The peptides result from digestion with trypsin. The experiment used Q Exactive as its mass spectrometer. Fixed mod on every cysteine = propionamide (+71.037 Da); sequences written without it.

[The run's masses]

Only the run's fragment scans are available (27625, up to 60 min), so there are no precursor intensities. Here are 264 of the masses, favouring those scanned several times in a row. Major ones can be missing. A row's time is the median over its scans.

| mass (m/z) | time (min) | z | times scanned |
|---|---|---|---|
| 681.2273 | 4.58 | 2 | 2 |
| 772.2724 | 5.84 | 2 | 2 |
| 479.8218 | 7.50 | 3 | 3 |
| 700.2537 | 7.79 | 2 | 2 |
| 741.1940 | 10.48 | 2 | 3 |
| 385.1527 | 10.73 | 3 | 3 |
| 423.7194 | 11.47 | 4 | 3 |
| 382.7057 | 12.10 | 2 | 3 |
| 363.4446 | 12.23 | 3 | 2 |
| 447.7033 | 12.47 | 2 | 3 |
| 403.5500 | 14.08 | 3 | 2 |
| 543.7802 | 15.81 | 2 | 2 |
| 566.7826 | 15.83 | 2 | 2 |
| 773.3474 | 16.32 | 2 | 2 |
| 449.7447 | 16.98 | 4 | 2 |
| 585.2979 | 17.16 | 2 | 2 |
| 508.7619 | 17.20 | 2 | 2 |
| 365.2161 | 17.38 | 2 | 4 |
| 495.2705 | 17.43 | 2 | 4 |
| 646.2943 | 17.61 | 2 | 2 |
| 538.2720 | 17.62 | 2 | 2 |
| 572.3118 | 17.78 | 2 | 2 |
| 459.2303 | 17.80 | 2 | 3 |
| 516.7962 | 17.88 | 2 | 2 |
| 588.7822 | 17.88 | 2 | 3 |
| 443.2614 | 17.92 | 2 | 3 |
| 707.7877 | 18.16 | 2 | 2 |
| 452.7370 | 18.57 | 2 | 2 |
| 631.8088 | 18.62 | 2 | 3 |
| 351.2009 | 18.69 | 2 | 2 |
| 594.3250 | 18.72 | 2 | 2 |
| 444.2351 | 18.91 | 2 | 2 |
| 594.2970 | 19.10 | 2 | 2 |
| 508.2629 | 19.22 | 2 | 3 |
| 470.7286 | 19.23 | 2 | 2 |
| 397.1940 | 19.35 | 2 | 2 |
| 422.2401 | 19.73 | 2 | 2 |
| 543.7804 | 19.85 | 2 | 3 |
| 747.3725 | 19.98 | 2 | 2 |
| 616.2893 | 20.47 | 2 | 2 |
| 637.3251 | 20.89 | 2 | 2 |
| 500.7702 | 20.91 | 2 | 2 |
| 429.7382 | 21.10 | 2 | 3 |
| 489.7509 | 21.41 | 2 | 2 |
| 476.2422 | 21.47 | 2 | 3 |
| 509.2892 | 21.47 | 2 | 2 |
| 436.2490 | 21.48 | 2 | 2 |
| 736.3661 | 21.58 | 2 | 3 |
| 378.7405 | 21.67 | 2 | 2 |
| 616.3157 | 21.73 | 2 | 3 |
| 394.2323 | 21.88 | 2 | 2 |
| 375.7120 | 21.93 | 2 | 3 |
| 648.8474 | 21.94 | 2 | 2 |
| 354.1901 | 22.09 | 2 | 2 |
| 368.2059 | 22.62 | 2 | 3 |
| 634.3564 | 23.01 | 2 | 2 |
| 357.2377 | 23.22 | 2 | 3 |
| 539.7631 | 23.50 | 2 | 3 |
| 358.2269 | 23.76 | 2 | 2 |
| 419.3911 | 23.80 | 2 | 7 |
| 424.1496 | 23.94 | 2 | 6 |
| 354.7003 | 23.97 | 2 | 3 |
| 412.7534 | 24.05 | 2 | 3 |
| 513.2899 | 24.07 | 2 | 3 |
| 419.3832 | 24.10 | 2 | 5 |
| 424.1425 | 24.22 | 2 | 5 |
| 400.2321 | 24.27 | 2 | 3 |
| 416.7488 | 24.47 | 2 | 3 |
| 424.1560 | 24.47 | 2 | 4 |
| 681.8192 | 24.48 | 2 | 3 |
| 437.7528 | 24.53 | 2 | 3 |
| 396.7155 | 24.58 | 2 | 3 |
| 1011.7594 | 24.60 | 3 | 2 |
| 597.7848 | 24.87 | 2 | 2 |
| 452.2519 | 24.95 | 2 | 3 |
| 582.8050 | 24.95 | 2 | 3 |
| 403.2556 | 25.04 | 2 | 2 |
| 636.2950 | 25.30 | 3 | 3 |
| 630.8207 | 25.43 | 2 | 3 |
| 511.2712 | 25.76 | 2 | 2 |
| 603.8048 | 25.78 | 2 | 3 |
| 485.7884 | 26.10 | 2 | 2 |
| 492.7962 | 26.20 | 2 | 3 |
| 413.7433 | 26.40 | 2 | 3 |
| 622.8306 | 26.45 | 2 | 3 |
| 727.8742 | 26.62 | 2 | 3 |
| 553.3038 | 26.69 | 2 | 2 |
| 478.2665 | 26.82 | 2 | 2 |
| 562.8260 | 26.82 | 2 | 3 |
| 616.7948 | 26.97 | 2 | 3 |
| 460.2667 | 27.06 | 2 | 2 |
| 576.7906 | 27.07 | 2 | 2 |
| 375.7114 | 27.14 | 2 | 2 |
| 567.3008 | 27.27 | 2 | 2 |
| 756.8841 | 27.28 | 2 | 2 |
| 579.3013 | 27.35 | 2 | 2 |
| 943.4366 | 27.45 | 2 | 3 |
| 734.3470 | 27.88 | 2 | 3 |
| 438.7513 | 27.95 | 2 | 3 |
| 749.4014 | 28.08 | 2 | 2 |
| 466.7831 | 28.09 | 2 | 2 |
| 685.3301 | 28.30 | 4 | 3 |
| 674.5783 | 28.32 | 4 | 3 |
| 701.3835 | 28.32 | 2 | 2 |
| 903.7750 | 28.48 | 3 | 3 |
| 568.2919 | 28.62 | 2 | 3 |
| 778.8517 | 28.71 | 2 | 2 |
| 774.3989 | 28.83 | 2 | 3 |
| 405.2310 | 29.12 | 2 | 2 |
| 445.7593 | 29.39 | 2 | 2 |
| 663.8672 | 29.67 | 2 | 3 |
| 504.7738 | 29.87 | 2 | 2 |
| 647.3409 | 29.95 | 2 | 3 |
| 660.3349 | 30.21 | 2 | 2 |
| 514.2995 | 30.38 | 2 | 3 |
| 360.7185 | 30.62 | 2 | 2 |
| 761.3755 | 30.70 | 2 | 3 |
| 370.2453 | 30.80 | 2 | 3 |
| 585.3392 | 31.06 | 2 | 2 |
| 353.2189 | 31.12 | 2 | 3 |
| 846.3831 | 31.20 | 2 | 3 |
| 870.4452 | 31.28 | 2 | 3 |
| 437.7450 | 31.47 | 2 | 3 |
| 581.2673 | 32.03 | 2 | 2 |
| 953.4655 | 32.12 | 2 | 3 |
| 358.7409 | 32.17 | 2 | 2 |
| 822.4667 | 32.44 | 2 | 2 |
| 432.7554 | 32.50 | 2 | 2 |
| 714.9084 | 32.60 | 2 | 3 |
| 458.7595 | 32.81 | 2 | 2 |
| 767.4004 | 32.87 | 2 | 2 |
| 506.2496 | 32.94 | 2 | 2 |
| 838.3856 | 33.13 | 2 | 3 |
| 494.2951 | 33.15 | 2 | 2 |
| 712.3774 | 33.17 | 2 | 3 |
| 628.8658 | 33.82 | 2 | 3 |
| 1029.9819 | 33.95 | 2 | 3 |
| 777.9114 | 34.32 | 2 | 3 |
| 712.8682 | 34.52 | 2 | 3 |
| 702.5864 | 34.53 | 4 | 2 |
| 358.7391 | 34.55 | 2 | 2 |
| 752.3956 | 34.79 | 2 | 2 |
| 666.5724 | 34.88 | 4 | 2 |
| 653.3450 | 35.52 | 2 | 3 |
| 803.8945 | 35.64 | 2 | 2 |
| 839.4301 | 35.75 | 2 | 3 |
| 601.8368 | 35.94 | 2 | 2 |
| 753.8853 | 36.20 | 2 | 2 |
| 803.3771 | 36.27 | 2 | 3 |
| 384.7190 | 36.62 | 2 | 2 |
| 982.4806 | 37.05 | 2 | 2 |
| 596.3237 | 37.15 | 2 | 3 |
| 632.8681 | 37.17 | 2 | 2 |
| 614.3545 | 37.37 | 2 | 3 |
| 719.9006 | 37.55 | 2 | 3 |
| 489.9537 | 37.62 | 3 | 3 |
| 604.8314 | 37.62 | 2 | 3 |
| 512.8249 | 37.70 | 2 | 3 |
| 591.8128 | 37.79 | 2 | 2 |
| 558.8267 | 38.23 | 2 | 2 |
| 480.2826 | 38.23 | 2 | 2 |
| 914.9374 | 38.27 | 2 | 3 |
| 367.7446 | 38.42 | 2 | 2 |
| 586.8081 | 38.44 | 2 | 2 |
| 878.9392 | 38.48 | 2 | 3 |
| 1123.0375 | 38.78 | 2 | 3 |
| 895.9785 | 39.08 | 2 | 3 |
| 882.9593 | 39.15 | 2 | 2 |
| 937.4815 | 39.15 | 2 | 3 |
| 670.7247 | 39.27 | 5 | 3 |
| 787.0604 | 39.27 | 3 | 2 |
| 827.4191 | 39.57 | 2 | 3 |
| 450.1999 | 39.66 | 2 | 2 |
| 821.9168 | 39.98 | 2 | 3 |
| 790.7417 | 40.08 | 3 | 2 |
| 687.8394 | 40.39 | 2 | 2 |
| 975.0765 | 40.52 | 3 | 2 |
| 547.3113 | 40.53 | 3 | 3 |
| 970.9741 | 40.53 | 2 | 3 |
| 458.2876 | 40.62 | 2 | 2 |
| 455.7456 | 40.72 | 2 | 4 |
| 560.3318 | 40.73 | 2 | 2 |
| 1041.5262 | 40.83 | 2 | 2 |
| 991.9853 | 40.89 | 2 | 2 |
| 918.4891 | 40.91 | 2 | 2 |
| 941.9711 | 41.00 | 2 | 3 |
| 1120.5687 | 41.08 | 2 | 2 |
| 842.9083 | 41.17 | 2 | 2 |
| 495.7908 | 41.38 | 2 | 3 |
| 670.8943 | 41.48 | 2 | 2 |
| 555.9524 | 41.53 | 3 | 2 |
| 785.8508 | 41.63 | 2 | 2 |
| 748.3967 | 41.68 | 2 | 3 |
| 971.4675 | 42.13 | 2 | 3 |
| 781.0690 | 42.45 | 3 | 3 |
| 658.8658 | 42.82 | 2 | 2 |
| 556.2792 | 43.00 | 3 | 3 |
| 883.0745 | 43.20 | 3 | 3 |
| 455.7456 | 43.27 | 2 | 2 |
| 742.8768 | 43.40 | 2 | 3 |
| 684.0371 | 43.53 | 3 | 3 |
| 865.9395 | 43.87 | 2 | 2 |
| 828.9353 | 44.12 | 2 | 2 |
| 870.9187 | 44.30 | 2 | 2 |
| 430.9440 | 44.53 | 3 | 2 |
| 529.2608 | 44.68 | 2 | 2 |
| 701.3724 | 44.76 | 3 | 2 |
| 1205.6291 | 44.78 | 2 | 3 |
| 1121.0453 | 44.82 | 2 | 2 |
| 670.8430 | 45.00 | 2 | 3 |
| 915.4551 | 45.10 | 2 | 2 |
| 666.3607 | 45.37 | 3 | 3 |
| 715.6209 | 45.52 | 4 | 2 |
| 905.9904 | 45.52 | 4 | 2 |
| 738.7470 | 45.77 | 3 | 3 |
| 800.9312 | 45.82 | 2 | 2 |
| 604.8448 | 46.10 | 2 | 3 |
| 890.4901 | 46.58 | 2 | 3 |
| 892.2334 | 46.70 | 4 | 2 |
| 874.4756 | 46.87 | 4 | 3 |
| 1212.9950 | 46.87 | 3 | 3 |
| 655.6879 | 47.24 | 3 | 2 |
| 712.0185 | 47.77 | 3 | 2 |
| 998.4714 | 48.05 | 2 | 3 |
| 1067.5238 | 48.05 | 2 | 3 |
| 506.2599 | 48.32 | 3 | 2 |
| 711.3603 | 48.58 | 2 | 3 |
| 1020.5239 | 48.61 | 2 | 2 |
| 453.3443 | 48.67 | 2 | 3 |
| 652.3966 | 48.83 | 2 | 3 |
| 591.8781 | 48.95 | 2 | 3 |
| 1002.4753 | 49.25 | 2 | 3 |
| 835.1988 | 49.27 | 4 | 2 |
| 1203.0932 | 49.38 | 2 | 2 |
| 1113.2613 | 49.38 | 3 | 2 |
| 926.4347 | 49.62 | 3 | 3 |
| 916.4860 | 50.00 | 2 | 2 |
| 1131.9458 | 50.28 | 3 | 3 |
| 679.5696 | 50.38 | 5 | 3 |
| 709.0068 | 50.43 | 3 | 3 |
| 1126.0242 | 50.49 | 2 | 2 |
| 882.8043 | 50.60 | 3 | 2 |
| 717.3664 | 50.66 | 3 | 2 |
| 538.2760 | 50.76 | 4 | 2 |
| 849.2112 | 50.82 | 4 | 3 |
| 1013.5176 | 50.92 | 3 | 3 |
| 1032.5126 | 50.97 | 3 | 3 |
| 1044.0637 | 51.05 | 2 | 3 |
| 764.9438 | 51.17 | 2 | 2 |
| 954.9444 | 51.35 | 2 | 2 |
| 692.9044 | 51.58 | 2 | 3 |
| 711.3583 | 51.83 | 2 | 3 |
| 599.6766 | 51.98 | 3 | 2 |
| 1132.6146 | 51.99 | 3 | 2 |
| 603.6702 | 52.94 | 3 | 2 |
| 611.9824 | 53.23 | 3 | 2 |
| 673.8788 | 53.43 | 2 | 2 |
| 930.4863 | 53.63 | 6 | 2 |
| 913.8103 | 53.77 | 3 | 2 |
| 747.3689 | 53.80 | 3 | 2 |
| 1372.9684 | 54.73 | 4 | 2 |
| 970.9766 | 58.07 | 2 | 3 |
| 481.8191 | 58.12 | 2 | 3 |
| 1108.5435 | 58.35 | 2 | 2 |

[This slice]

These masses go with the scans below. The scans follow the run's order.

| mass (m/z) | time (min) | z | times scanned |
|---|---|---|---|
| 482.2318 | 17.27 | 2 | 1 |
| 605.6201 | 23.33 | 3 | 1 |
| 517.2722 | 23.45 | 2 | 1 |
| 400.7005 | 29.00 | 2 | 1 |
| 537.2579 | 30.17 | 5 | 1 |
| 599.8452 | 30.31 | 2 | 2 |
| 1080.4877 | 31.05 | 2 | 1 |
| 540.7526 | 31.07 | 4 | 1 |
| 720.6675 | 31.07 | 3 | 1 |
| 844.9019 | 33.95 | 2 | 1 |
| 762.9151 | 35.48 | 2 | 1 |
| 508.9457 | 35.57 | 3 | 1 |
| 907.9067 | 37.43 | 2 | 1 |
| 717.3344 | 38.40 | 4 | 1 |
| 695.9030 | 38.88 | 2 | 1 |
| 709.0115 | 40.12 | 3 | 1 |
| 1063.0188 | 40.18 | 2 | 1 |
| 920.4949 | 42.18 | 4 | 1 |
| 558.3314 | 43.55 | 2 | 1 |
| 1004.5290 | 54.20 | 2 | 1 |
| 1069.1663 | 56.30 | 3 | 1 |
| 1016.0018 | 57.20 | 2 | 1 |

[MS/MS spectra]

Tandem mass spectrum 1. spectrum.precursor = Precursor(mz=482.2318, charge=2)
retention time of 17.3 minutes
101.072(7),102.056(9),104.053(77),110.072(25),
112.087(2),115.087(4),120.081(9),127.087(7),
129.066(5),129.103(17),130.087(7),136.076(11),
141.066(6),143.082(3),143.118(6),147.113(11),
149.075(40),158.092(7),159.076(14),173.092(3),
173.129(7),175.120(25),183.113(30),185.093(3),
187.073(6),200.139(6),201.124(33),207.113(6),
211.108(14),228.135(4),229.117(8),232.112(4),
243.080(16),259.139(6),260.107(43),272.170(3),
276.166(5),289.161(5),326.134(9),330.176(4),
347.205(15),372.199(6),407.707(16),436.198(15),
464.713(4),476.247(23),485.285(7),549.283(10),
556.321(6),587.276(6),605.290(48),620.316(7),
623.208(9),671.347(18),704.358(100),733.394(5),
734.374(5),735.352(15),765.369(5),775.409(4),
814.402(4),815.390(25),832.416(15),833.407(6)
Peak identities:
175.120 y1
276.166 y2
347.205 y3
476.247 y4
605.290 y5
704.358 y6
832.416 y7
260.107 b2
158.092 y1-17
259.139 y2-17
330.176 y3-17
587.276 y5-18
814.402 y7-18
815.390 y7-17
407.707 y7-18^2
243.080 b2-17
232.112 a2
173.092 AT internal
200.139 QV-28 internal
201.124 VE-28 internal
211.108 VE-18 internal
228.135 QV internal
229.117 VE internal
101.072 imm Q
102.056 imm E
104.053 imm M
112.087 imm R-17
Best match: MQVEEATR (99%)

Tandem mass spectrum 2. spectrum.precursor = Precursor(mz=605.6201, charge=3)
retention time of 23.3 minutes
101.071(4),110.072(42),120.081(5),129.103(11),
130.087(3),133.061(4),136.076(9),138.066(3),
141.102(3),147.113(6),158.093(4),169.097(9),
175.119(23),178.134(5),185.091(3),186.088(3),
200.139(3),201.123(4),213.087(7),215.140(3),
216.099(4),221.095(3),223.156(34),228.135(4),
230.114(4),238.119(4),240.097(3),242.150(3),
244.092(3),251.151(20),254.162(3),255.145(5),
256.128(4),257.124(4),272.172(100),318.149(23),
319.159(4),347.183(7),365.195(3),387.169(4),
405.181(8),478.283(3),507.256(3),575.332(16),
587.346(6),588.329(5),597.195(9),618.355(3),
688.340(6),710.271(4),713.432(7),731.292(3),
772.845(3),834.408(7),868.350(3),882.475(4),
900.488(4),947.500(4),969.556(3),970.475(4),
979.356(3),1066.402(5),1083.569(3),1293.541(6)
Peak identities:
175.119 y1
272.172 y2
731.292 y6
868.350 y7
251.151 b2
365.195 b3
478.283 b4
834.408 b8
947.500 b9
158.093 y1-17
254.162 y2-18
255.145 y2-17
347.183 b3-18
223.156 a2
185.091 PD-28 internal
200.139 IN-28 internal
201.123 LS internal
213.087 PD internal
228.135 IN internal
110.072 imm H
Best match: HINLSGPDLHDDNDPR (99%)

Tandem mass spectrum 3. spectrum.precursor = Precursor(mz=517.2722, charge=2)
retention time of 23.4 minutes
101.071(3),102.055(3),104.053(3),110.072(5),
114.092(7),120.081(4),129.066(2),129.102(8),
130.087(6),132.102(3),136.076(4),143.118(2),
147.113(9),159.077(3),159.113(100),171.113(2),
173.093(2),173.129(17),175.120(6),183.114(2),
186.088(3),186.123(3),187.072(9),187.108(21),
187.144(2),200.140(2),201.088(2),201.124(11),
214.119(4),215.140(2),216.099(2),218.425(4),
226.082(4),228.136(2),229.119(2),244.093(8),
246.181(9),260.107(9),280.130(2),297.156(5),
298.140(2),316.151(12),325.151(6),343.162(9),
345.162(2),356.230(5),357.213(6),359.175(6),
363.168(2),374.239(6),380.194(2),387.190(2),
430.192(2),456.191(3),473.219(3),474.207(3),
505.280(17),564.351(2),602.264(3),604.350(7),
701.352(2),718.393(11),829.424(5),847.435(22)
Peak identities:
147.113 y1
246.181 y2
374.239 y3
505.280 y4
604.350 y5
718.393 y6
847.435 y7
187.108 b2
316.151 b3
430.192 b4
129.102 y1-18
130.087 y1-17
356.230 y3-18
357.213 y3-17
829.424 y7-18
298.140 b3-18
159.113 a2
186.123 NV-28 internal
200.140 QV-28 internal
201.124 VE-28 internal
214.119 NV internal
216.099 EN-28 internal
226.082 EN-18 internal
228.136 QV internal
229.119 VE internal
244.093 EN internal
260.107 MQ internal
325.151 VEN-18 internal
343.162 VEN internal
345.162 NVM internal
359.175 VMQ internal
473.219 NVMQ internal
101.071 imm Q
102.055 imm E
104.053 imm M
Best match: SVENVMQVK (90%)

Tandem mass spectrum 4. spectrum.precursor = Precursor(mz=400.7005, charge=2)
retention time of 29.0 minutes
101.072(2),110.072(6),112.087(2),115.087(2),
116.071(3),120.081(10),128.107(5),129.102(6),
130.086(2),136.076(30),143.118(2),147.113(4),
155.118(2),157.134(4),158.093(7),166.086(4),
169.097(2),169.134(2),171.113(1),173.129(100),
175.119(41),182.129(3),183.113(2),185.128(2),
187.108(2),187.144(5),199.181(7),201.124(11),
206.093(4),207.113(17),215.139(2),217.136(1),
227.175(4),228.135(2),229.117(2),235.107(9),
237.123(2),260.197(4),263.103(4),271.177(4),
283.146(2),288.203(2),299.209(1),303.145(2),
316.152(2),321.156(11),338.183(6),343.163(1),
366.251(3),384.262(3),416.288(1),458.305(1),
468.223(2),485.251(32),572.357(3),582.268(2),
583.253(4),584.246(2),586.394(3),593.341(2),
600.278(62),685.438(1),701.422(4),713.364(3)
Peak identities: -
Best match: no peptide assigned

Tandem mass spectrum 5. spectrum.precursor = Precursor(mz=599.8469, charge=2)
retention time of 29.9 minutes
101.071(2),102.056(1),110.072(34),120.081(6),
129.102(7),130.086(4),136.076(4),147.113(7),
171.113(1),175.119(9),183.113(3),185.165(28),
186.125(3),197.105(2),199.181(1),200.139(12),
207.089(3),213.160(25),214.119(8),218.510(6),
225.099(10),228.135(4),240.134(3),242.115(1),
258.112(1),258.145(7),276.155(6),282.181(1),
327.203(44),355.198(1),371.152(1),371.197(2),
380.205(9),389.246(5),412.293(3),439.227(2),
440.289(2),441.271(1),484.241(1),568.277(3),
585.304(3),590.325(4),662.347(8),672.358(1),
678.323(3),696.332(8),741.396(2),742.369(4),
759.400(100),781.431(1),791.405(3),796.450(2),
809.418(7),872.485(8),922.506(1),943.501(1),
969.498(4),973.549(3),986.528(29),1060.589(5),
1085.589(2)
Peak identities:
175.119 y1
662.347 y6
759.400 y7
380.205 y7^2
872.485 y8
986.528 y9
1085.589 y10
213.160 b2
327.203 b3
440.289 b4
741.396 y7-18
742.369 y7-17
371.197 y7-18^2
969.498 y9-17
185.165 a2
412.293 a4
186.125 VN-28 internal
200.139 NL-28 internal
214.119 VN internal
228.135 NL internal
242.115 PGS internal
355.198 LPGS internal
484.241 PGSEI internal
102.056 imm E
Best match: IVNLPGSEITR (99%)

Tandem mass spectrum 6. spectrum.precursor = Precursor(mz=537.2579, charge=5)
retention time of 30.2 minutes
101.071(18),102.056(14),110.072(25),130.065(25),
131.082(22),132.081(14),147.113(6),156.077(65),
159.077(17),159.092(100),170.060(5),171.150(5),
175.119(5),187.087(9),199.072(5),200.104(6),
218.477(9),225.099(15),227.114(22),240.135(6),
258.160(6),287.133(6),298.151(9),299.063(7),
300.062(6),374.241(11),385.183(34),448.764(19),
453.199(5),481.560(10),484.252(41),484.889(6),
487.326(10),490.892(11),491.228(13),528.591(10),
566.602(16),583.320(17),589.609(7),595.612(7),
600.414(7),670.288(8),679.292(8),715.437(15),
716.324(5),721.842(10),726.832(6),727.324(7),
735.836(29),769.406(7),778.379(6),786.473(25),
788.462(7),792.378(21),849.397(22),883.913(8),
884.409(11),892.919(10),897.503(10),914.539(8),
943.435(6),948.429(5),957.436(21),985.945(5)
Peak identities: -
Best match: unknown

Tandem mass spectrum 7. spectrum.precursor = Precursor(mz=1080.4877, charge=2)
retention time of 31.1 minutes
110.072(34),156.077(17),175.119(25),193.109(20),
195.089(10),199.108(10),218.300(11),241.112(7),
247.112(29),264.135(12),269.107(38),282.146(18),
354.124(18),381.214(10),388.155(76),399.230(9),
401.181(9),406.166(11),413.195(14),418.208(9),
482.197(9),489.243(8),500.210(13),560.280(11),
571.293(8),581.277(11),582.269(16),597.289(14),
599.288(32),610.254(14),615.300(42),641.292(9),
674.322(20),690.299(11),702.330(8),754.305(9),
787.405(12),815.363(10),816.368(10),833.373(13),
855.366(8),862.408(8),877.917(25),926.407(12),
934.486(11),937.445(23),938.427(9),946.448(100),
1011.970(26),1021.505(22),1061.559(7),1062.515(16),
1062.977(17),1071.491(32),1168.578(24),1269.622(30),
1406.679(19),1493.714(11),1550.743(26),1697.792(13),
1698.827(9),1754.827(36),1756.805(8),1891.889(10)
Peak identities:
175.119 y1
418.208 y3
489.243 y4
560.280 y5
674.322 y6
787.405 y7
934.486 y8
1021.505 y9
1168.578 y10
1269.622 y11
1406.679 y12
1493.714 y13
1550.743 y14
1697.792 y15
1754.827 y16
877.917 y16^2
1891.889 y17
946.448 y17^2
1011.970 y18^2
269.107 b2
406.166 b3
610.254 b5
754.305 b7
401.181 y3-17
937.445 y17-18^2
388.155 b3-18
241.112 a2
1071.491 prec-18^2
195.089 HG internal
110.072 imm H
Best match: HMHGFGSHTFSFINAANER (90%)

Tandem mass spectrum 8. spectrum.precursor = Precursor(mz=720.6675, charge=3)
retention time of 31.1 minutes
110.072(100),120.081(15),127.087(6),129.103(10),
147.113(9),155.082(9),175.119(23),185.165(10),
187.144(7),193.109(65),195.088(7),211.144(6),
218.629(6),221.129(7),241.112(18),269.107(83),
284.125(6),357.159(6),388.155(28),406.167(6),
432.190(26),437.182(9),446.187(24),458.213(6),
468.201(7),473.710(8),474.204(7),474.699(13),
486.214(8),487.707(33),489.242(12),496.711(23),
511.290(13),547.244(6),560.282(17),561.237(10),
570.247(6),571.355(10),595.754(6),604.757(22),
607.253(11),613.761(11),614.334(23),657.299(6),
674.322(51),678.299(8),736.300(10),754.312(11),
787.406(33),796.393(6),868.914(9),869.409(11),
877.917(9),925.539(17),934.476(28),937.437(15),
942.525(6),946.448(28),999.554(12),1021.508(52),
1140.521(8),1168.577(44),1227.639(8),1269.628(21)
The same neutral mass as scan 7, at another charge and at about the same time. Shared peaks include that scan's y6, y7, y8, y9, y10, y11, y16^2 and y17^2.
Peak identities:
175.119 y1
489.242 y4
560.282 y5
674.322 y6
787.406 y7
934.476 y8
1021.508 y9
1168.577 y10
1269.628 y11
877.917 y16^2
946.448 y17^2
269.107 b2
406.167 b3
754.312 b7
446.187 b8^2
496.711 b9^2
570.247 b10^2
613.761 b11^2
657.299 y6-17
868.914 y16-18^2
869.409 y16-17^2
937.437 y17-18^2
388.155 b3-18
736.300 b7-18
437.182 b8-18^2
487.707 b9-18^2
561.237 b10-18^2
604.757 b11-18^2
241.112 a2
195.088 HG internal
110.072 imm H
120.081 imm F
Best match: HMHGFGSHTFSFINAANER (99%)

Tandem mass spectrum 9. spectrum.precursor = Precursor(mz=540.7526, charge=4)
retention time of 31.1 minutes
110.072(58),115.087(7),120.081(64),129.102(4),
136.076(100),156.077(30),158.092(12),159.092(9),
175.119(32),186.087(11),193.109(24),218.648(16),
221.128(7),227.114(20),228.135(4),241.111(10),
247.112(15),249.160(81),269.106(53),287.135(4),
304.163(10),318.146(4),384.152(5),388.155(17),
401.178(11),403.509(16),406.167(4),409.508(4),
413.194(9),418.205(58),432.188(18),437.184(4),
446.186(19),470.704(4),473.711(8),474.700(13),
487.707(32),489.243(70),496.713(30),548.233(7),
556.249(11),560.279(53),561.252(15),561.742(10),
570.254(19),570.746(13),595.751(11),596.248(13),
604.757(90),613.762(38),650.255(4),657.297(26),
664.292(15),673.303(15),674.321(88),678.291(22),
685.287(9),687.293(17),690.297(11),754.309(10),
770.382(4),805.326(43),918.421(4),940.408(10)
Same neutral mass as scan 8, in a different charge state and at about the same time. The peaks in common include scan 8's b8^2, b9^2, b10^2, b11^2, y1, y4, y5 and y6.
Peak identities:
175.119 y1
304.163 y2
418.205 y3
489.243 y4
560.279 y5
674.321 y6
269.106 b2
406.167 b3
754.309 b7
446.186 b8^2
496.713 b9^2
570.254 b10^2
613.762 b11^2
409.508 b11^3
687.293 b12^2
158.092 y1-17
287.135 y2-17
401.178 y3-17
657.297 y6-17
770.382 y7-17
388.155 b3-18
437.184 b8-18^2
487.707 b9-18^2
604.757 b11-18^2
678.291 b12-18^2
241.111 a2
186.087 NA internal
228.135 IN internal
110.072 imm H
120.081 imm F
Best match: HMHGFGSHTFSFINAANER (99%)

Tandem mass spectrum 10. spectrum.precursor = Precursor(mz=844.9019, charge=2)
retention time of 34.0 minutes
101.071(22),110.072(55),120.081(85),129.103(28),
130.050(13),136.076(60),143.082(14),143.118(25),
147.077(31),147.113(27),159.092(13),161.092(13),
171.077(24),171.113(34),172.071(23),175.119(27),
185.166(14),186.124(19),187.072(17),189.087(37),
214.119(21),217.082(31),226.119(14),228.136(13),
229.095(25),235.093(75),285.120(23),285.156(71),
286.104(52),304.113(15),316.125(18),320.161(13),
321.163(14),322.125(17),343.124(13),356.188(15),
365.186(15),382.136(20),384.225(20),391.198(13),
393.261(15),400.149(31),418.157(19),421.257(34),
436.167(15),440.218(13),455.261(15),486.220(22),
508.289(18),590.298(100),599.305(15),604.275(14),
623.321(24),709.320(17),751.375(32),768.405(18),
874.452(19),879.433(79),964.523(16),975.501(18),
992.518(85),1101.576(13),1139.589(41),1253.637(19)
Peak identities:
235.093 y2
322.125 y3
436.167 y5
171.113 b2
421.257 b4
508.289 b5
623.321 b6
751.375 b7
879.433 b8
440.218 b8^2
992.518 b9
1139.589 b10
1253.637 b11
217.082 y2-18
304.113 y3-18
418.157 y5-18
143.118 a2
393.261 a4
964.523 a9
161.092 ST-28 internal
171.077 ST-18 internal
172.071 NG internal
189.087 ST internal
229.095 NGG internal
316.125 NGGS internal
101.071 imm Q
110.072 imm H
120.081 imm F
Best match: GLLHSDQQLFNGGSTD (99%)

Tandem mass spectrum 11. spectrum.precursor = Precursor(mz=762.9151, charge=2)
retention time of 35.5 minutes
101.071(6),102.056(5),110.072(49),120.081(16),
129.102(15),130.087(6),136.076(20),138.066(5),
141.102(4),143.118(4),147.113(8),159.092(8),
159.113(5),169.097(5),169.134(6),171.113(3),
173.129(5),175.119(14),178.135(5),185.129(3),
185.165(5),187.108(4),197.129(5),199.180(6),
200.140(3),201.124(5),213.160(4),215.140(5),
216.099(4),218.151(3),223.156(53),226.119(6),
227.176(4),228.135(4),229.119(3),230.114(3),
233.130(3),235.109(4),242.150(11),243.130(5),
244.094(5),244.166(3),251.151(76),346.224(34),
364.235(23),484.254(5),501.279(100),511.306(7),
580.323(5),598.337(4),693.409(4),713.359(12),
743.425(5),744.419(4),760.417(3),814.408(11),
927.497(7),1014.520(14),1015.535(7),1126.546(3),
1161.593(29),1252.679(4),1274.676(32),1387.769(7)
Peak identities:
175.119 y1
501.279 y4
713.359 y6
814.408 y7
927.497 y8
1014.520 y9
1161.593 y10
1274.676 y11
1387.769 y12
251.151 b2
364.235 b3
511.306 b4
598.337 b5
484.254 y4-17
346.224 b3-18
580.323 b5-18
693.409 b6-18
223.156 a2
173.129 SI-28 internal
197.129 IT-18 internal
199.180 LI-28 internal
201.124 SI internal
215.140 IT internal
226.119 PQ internal
227.176 LI internal
230.114 QT internal
235.109 FS internal
101.071 imm Q
110.072 imm H
120.081 imm F
Best match: HLIFSITPDPQTR (99%)

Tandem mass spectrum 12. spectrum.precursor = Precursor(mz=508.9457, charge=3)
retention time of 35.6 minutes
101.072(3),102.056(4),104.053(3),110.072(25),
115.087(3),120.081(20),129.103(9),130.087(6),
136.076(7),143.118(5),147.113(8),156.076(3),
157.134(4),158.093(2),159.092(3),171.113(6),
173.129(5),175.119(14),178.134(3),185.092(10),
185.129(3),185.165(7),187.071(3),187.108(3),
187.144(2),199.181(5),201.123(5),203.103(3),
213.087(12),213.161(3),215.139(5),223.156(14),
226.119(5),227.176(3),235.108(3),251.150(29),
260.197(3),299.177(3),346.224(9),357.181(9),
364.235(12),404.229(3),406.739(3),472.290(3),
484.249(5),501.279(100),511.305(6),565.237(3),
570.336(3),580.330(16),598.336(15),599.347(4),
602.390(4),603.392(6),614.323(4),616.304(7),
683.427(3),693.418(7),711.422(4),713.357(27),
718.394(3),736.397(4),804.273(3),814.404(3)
The same neutral mass as scan 11, in a different charge state and at about the same time. The peaks in common include that scan's b2, b3, b4, b5, y1, y4, y6 and y7.
Peak identities:
175.119 y1
404.229 y3
501.279 y4
616.304 y5
713.357 y6
357.181 y6^2
814.404 y7
251.150 b2
364.235 b3
511.305 b4
598.336 b5
711.422 b6
406.739 b7^2
158.093 y1-17
484.249 y4-17
346.224 b3-18
580.330 b5-18
693.418 b6-18
223.156 a2
683.427 a6
173.129 SI-28 internal
185.092 PD-28 internal
187.144 IT-28 internal
199.181 LI-28 internal
201.123 SI internal
213.087 PD internal
215.139 IT internal
226.119 PQ internal
227.176 LI internal
235.108 FS internal
101.072 imm Q
110.072 imm H
120.081 imm F
Best match: HLIFSITPDPQTR (99%)

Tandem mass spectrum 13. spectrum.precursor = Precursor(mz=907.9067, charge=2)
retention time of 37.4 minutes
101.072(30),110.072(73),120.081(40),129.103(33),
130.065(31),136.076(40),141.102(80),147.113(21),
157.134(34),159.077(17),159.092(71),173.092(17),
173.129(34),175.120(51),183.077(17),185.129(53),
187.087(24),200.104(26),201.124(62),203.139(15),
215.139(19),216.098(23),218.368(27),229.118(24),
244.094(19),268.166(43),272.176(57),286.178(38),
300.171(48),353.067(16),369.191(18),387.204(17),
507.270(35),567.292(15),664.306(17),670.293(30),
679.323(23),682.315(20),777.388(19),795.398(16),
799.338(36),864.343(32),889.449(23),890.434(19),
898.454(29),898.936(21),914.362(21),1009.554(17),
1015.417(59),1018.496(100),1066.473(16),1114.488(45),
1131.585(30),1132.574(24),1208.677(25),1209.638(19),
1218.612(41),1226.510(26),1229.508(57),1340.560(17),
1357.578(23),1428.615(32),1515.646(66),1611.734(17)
Peak identities:
175.120 y1
670.293 y5
799.338 y6
914.362 y7
1015.417 y8
1114.488 y9
1229.508 y10
1357.578 y11
1428.615 y12
1515.646 y13
300.171 b2
387.204 b3
1340.560 y11-17
369.191 b3-18
272.176 a2
101.072 imm Q
136.076 imm Y
159.092 imm W
Best match: LWSAQDVTDESNMYR (99%)

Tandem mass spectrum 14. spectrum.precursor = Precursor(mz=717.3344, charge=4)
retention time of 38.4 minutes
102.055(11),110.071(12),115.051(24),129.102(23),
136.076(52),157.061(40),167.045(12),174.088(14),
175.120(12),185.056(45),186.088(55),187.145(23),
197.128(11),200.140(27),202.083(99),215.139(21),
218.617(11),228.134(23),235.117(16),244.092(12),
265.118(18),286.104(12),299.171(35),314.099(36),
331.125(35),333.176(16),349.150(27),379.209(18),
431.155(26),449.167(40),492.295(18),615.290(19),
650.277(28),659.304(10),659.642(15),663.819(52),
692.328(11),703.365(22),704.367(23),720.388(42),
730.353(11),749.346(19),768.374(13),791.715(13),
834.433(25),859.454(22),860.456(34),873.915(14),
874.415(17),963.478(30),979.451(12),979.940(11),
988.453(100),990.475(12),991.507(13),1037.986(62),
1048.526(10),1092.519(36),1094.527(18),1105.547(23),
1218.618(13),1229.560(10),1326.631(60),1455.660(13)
Peak identities:
175.120 y1
379.209 y3
492.295 y4
720.388 y6
834.433 y7
963.478 y8
1092.519 y9
615.290 y10^2
1326.631 y11
663.819 y11^2
1455.660 y12
873.915 y14^2
988.453 y17^2
659.304 y17^3
1037.986 y18^2
692.328 y18^3
1094.527 y19^2
791.715 y21^3
202.083 b2
331.125 b3
703.365 y6-17
979.451 y17-18^2
979.940 y17-17^2
185.056 b2-17
314.099 b3-17
174.088 a2
115.051 GG internal
186.088 AN internal
200.140 NL-28 internal
228.134 NL internal
235.117 PH internal
244.092 NE internal
299.171 ANL internal
349.150 YAN internal
102.055 imm E
110.071 imm H
136.076 imm Y
659.642 y17^3 13C
874.415 y14^2 13C
Best match: SNEYANLVGGDKYEPHEENPMLGFR (99%)

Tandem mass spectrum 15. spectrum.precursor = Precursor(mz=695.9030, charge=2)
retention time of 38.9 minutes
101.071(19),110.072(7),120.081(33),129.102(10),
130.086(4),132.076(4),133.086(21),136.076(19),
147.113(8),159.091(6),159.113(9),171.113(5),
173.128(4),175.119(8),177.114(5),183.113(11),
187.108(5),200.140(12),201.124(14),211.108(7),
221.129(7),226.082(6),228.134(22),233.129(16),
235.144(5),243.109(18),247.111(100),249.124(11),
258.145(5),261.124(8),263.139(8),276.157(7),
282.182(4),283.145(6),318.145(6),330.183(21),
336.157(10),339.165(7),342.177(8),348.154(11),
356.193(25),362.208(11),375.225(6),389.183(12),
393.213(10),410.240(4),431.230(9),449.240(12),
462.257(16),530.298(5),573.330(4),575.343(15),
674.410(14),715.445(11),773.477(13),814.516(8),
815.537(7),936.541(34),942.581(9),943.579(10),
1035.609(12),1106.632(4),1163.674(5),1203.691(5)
Peak identities:
147.113 y1
276.157 y2
375.225 y3
462.257 y4
575.343 y5
674.410 y6
773.477 y7
936.541 y8
1035.609 y9
1163.674 y10
228.134 b2
356.193 b3
129.102 y1-18
130.086 y1-17
258.145 y2-18
573.330 y10-18^2
211.108 b2-17
339.165 b3-17
200.140 a2
342.177 NQV internal
362.208 VYV internal
101.071 imm Q
136.076 imm Y
Best match: INQVYVVLSVEK (99%)

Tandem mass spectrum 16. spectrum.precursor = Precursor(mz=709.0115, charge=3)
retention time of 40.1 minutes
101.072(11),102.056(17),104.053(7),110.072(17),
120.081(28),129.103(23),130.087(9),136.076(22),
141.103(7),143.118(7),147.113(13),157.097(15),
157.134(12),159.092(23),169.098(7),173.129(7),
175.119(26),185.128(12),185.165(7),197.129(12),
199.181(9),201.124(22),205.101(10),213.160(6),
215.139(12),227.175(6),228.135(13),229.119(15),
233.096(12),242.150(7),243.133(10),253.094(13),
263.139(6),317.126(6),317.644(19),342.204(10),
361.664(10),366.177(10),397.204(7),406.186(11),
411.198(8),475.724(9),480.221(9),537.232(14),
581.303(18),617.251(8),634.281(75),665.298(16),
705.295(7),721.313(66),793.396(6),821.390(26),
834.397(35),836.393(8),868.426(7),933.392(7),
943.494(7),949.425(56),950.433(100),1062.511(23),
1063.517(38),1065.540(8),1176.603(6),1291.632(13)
Peak identities:
175.119 y1
406.186 y3
634.281 y5
317.644 y5^2
721.313 y6
834.397 y7
949.425 y8
1062.511 y9
253.094 b2
366.177 b3
480.221 b4
665.298 b6
361.664 b7^2
821.390 b8
411.198 b8^2
950.433 b9
475.724 b9^2
1063.517 b10
1176.603 b11
1291.632 b12
617.251 y5-17
705.295 b7-17
793.396 a8
129.103 GV-28 internal
157.097 GV internal
173.129 IS-28 internal
199.181 II-28 internal
201.124 IS internal
215.139 EI-28 internal
227.175 II internal
228.135 LN internal
229.119 VE internal
243.133 EI internal
342.204 VEI internal
101.072 imm Q
102.056 imm E
104.053 imm M
110.072 imm H
Best match: DHLNGQGVEIIDISPMGCR (99%)

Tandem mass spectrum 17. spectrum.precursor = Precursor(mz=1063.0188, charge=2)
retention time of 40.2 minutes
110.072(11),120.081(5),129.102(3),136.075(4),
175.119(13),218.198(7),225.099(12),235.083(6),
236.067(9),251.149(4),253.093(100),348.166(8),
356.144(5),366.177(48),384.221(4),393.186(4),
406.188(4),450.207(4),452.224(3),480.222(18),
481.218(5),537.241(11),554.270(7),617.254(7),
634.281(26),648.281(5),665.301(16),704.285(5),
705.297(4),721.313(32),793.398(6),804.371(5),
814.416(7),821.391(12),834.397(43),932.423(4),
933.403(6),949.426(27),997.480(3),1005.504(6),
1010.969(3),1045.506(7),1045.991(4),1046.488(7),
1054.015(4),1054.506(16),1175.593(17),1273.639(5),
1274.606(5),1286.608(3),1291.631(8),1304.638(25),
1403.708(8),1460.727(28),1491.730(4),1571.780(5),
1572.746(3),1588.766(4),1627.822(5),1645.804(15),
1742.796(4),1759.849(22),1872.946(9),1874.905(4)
The same neutral mass as scan 16, at another charge and at about the same time. The peaks in common include that scan's b8, b12, y1, y3, y5, y6, y7 and y8.
Peak identities:
175.119 y1
406.188 y3
634.281 y5
721.313 y6
834.397 y7
949.426 y8
1175.593 y10
1304.638 y11
1403.708 y12
1460.727 y13
1645.804 y15
1759.849 y16
1872.946 y17
1005.504 y18^2
253.093 b2
366.177 b3
480.222 b4
537.241 b5
665.301 b6
821.391 b8
1291.631 b12
617.254 y5-17
704.285 y6-17
235.083 b2-18
348.166 b3-18
648.281 b6-17
705.297 b7-17
804.371 b8-17
932.423 b9-18
933.403 b9-17
1045.506 b10-18
1046.488 b10-17
1274.606 b12-17
1571.780 b15-17
225.099 a2
452.224 a4
793.398 a8
1054.015 prec-18^2
1054.506 prec-17^2
251.149 HL internal
110.072 imm H
Best match: DHLNGQGVEIIDISPMGCR (99%)

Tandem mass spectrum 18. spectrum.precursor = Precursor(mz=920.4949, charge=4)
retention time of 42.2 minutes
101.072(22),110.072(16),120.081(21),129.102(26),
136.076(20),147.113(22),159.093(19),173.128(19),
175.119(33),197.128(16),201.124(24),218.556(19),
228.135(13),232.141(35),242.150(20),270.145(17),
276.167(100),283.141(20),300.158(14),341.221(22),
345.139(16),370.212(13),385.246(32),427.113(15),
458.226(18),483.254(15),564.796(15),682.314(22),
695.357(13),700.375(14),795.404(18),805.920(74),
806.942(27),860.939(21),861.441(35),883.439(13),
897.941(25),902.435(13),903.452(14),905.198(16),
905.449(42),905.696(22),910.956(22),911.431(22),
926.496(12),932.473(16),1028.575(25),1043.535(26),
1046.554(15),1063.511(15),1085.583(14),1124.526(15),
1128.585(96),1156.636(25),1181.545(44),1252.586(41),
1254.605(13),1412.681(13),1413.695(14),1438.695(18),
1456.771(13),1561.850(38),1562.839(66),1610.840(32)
Peak identities:
175.119 y1
232.141 y2
682.314 y6
795.404 y7
932.473 y8
1128.585 y10
564.796 y10^2
1610.840 y15
805.920 y15^2
926.496 y17^2
1043.535 b10
1156.636 b11
700.375 b14^2
1456.771 b15
458.226 y8-17^2
860.939 y16-18^2
861.441 y16-17^2
228.135 GGL internal
283.141 QPG internal
370.212 LQQ internal
385.246 TLGL internal
101.072 imm Q
110.072 imm H
136.076 imm Y
Best match: KTLGLTGDEQISVGGLQQLQPGQTVPVHITYADGR with an M+2 precursor (85%)

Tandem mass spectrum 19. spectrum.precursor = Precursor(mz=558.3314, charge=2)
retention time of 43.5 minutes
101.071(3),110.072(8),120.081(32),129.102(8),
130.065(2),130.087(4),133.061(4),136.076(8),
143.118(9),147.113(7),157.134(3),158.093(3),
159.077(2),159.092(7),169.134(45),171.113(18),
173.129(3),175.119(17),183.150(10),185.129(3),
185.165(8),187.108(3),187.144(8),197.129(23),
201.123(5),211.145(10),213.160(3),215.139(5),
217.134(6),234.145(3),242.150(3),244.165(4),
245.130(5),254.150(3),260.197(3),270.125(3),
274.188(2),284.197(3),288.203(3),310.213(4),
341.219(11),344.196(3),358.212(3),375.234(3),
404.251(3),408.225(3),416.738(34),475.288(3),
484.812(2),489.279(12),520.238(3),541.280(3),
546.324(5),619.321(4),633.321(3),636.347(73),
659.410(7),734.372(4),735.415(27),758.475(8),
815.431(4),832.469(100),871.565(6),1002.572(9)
Peak identities:
175.119 y1
274.188 y2
375.234 y3
489.279 y4
636.347 y5
735.415 y6
832.469 y7
416.738 y7^2
1002.572 y9
171.113 b2
284.197 b3
158.093 y1-17
358.212 y3-17
619.321 y5-17
408.225 y7-17^2
143.118 a2
169.134 PV-28 internal
173.129 TV-28 internal
183.150 LP-28 internal
197.129 PV internal
201.123 TV internal
211.145 LP internal
310.213 LPV internal
344.196 PVF internal
120.081 imm F
Best match: LGLPVFNTVR (99%)

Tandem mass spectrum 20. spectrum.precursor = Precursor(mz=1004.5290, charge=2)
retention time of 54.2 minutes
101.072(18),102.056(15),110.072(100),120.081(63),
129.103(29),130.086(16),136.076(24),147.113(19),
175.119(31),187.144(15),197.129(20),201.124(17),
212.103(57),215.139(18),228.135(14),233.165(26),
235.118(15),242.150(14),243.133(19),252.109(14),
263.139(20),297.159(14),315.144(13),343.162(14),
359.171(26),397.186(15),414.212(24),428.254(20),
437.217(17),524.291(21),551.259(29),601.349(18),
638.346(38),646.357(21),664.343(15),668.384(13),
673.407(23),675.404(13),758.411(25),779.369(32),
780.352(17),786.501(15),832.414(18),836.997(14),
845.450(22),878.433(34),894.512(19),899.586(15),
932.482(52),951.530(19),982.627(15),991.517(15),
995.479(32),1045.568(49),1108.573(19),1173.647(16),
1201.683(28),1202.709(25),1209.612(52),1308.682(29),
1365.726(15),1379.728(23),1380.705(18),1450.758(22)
Peak identities:
175.119 y1
646.357 y6
832.414 y8
995.479 y9
1108.573 y10
1209.612 y11
1308.682 y12
1379.728 y13
1450.758 y14
228.135 b3
428.254 b5
297.159 b4-18
242.150 AAV internal
102.056 imm E
136.076 imm Y
Best match: LGGSLEAAVTLYADSELAAR with an M+1 precursor (99%)

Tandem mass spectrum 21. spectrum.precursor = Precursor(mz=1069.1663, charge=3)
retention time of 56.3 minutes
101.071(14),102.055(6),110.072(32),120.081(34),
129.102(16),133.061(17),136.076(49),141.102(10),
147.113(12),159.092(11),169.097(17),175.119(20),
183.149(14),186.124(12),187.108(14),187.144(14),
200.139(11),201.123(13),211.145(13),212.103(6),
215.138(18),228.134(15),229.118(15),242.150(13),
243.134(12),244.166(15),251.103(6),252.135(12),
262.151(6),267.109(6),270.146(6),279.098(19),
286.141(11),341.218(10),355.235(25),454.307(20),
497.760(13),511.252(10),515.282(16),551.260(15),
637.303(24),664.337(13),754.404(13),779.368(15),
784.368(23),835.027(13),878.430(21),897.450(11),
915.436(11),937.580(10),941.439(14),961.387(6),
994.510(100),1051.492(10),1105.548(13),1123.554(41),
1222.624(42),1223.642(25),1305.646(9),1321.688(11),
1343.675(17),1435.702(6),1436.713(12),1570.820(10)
Peak identities:
175.119 y1
637.303 y6
784.368 y7
897.450 y8
994.510 y9
497.760 y9^2
1123.554 y10
1222.624 y11
1321.688 y12
279.098 b2
1105.548 y10-18
251.103 a2
183.149 PL-28 internal
201.123 DI-28 internal
211.145 PL internal
215.138 EL-28 internal
229.118 DI internal
243.134 EL internal
267.109 HE internal
102.055 imm E
110.072 imm H
120.081 imm F
136.076 imm Y
Best match: YDTSELCDIYHEEVNVVEPLFSNFGGR with an M+2 precursor (70%) / YDTSELCDIYHEEVN[Deamidated]VVEPLFSNFGGR with an M+1 precursor (20%)
Deamidation and a 13C precursor both add about 1 Da.

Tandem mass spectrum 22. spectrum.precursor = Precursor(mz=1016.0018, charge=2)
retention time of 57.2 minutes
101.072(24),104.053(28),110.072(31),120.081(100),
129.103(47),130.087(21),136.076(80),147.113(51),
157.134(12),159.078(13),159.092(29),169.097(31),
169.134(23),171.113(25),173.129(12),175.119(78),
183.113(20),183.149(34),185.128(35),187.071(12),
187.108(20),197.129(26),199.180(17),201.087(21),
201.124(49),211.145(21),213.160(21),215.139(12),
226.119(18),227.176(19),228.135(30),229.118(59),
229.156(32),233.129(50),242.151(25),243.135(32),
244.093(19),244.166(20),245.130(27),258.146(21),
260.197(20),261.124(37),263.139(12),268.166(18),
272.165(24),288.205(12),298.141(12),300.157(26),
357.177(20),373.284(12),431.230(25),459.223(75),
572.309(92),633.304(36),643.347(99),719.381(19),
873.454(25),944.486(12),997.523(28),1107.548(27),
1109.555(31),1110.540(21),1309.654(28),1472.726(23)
Peak identities:
147.113 y1
1109.555 y9
1309.654 y11
1472.726 y12
228.135 b2
129.103 y1-18
130.087 y1-17
258.146 y2-18
120.081 imm F
136.076 imm Y
Best match: NLAPYYTVEEFVESLEK (60%)

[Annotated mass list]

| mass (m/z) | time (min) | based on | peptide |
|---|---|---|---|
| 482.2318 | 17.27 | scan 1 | MQVEEATR |
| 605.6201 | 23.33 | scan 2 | HINLSGPDLHDDNDPR |
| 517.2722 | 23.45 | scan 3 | SVENVMQVK |
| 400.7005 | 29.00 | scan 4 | unknown |
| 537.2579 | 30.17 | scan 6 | unknown |
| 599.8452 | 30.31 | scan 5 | IVNLPGSEITR |
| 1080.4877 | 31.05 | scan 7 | HMHGFGSHTFSFINAANER |
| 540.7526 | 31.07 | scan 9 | HMHGFGSHTFSFINAANER |
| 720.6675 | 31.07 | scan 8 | HMHGFGSHTFSFINAANER |
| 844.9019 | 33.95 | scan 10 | GLLHSDQQLFNGGSTD |
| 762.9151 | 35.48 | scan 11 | HLIFSITPDPQTR |
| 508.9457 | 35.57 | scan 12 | HLIFSITPDPQTR |
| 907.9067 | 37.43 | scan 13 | LWSAQDVTDESNMYR |
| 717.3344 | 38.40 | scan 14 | SNEYANLVGGDKYEPHEENPMLGFR |
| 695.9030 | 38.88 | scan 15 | INQVYVVLSVEK |
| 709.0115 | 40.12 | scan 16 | DHLNGQGVEIIDISPMGCR |
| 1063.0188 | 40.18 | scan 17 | DHLNGQGVEIIDISPMGCR |
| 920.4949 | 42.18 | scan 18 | KTLGLTGDEQISVGGLQQLQPGQTVPVHITYADGR with an M+2 precursor |
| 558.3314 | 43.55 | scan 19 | LGLPVFNTVR |
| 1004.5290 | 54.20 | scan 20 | LGGSLEAAVTLYADSELAAR with an M+1 precursor |
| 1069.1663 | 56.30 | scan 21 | YDTSELCDIYHEEVNVVEPLFSNFGGR with an M+2 precursor (uncertain) |
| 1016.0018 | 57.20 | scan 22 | NLAPYYTVEEFVESLEK (uncertain) |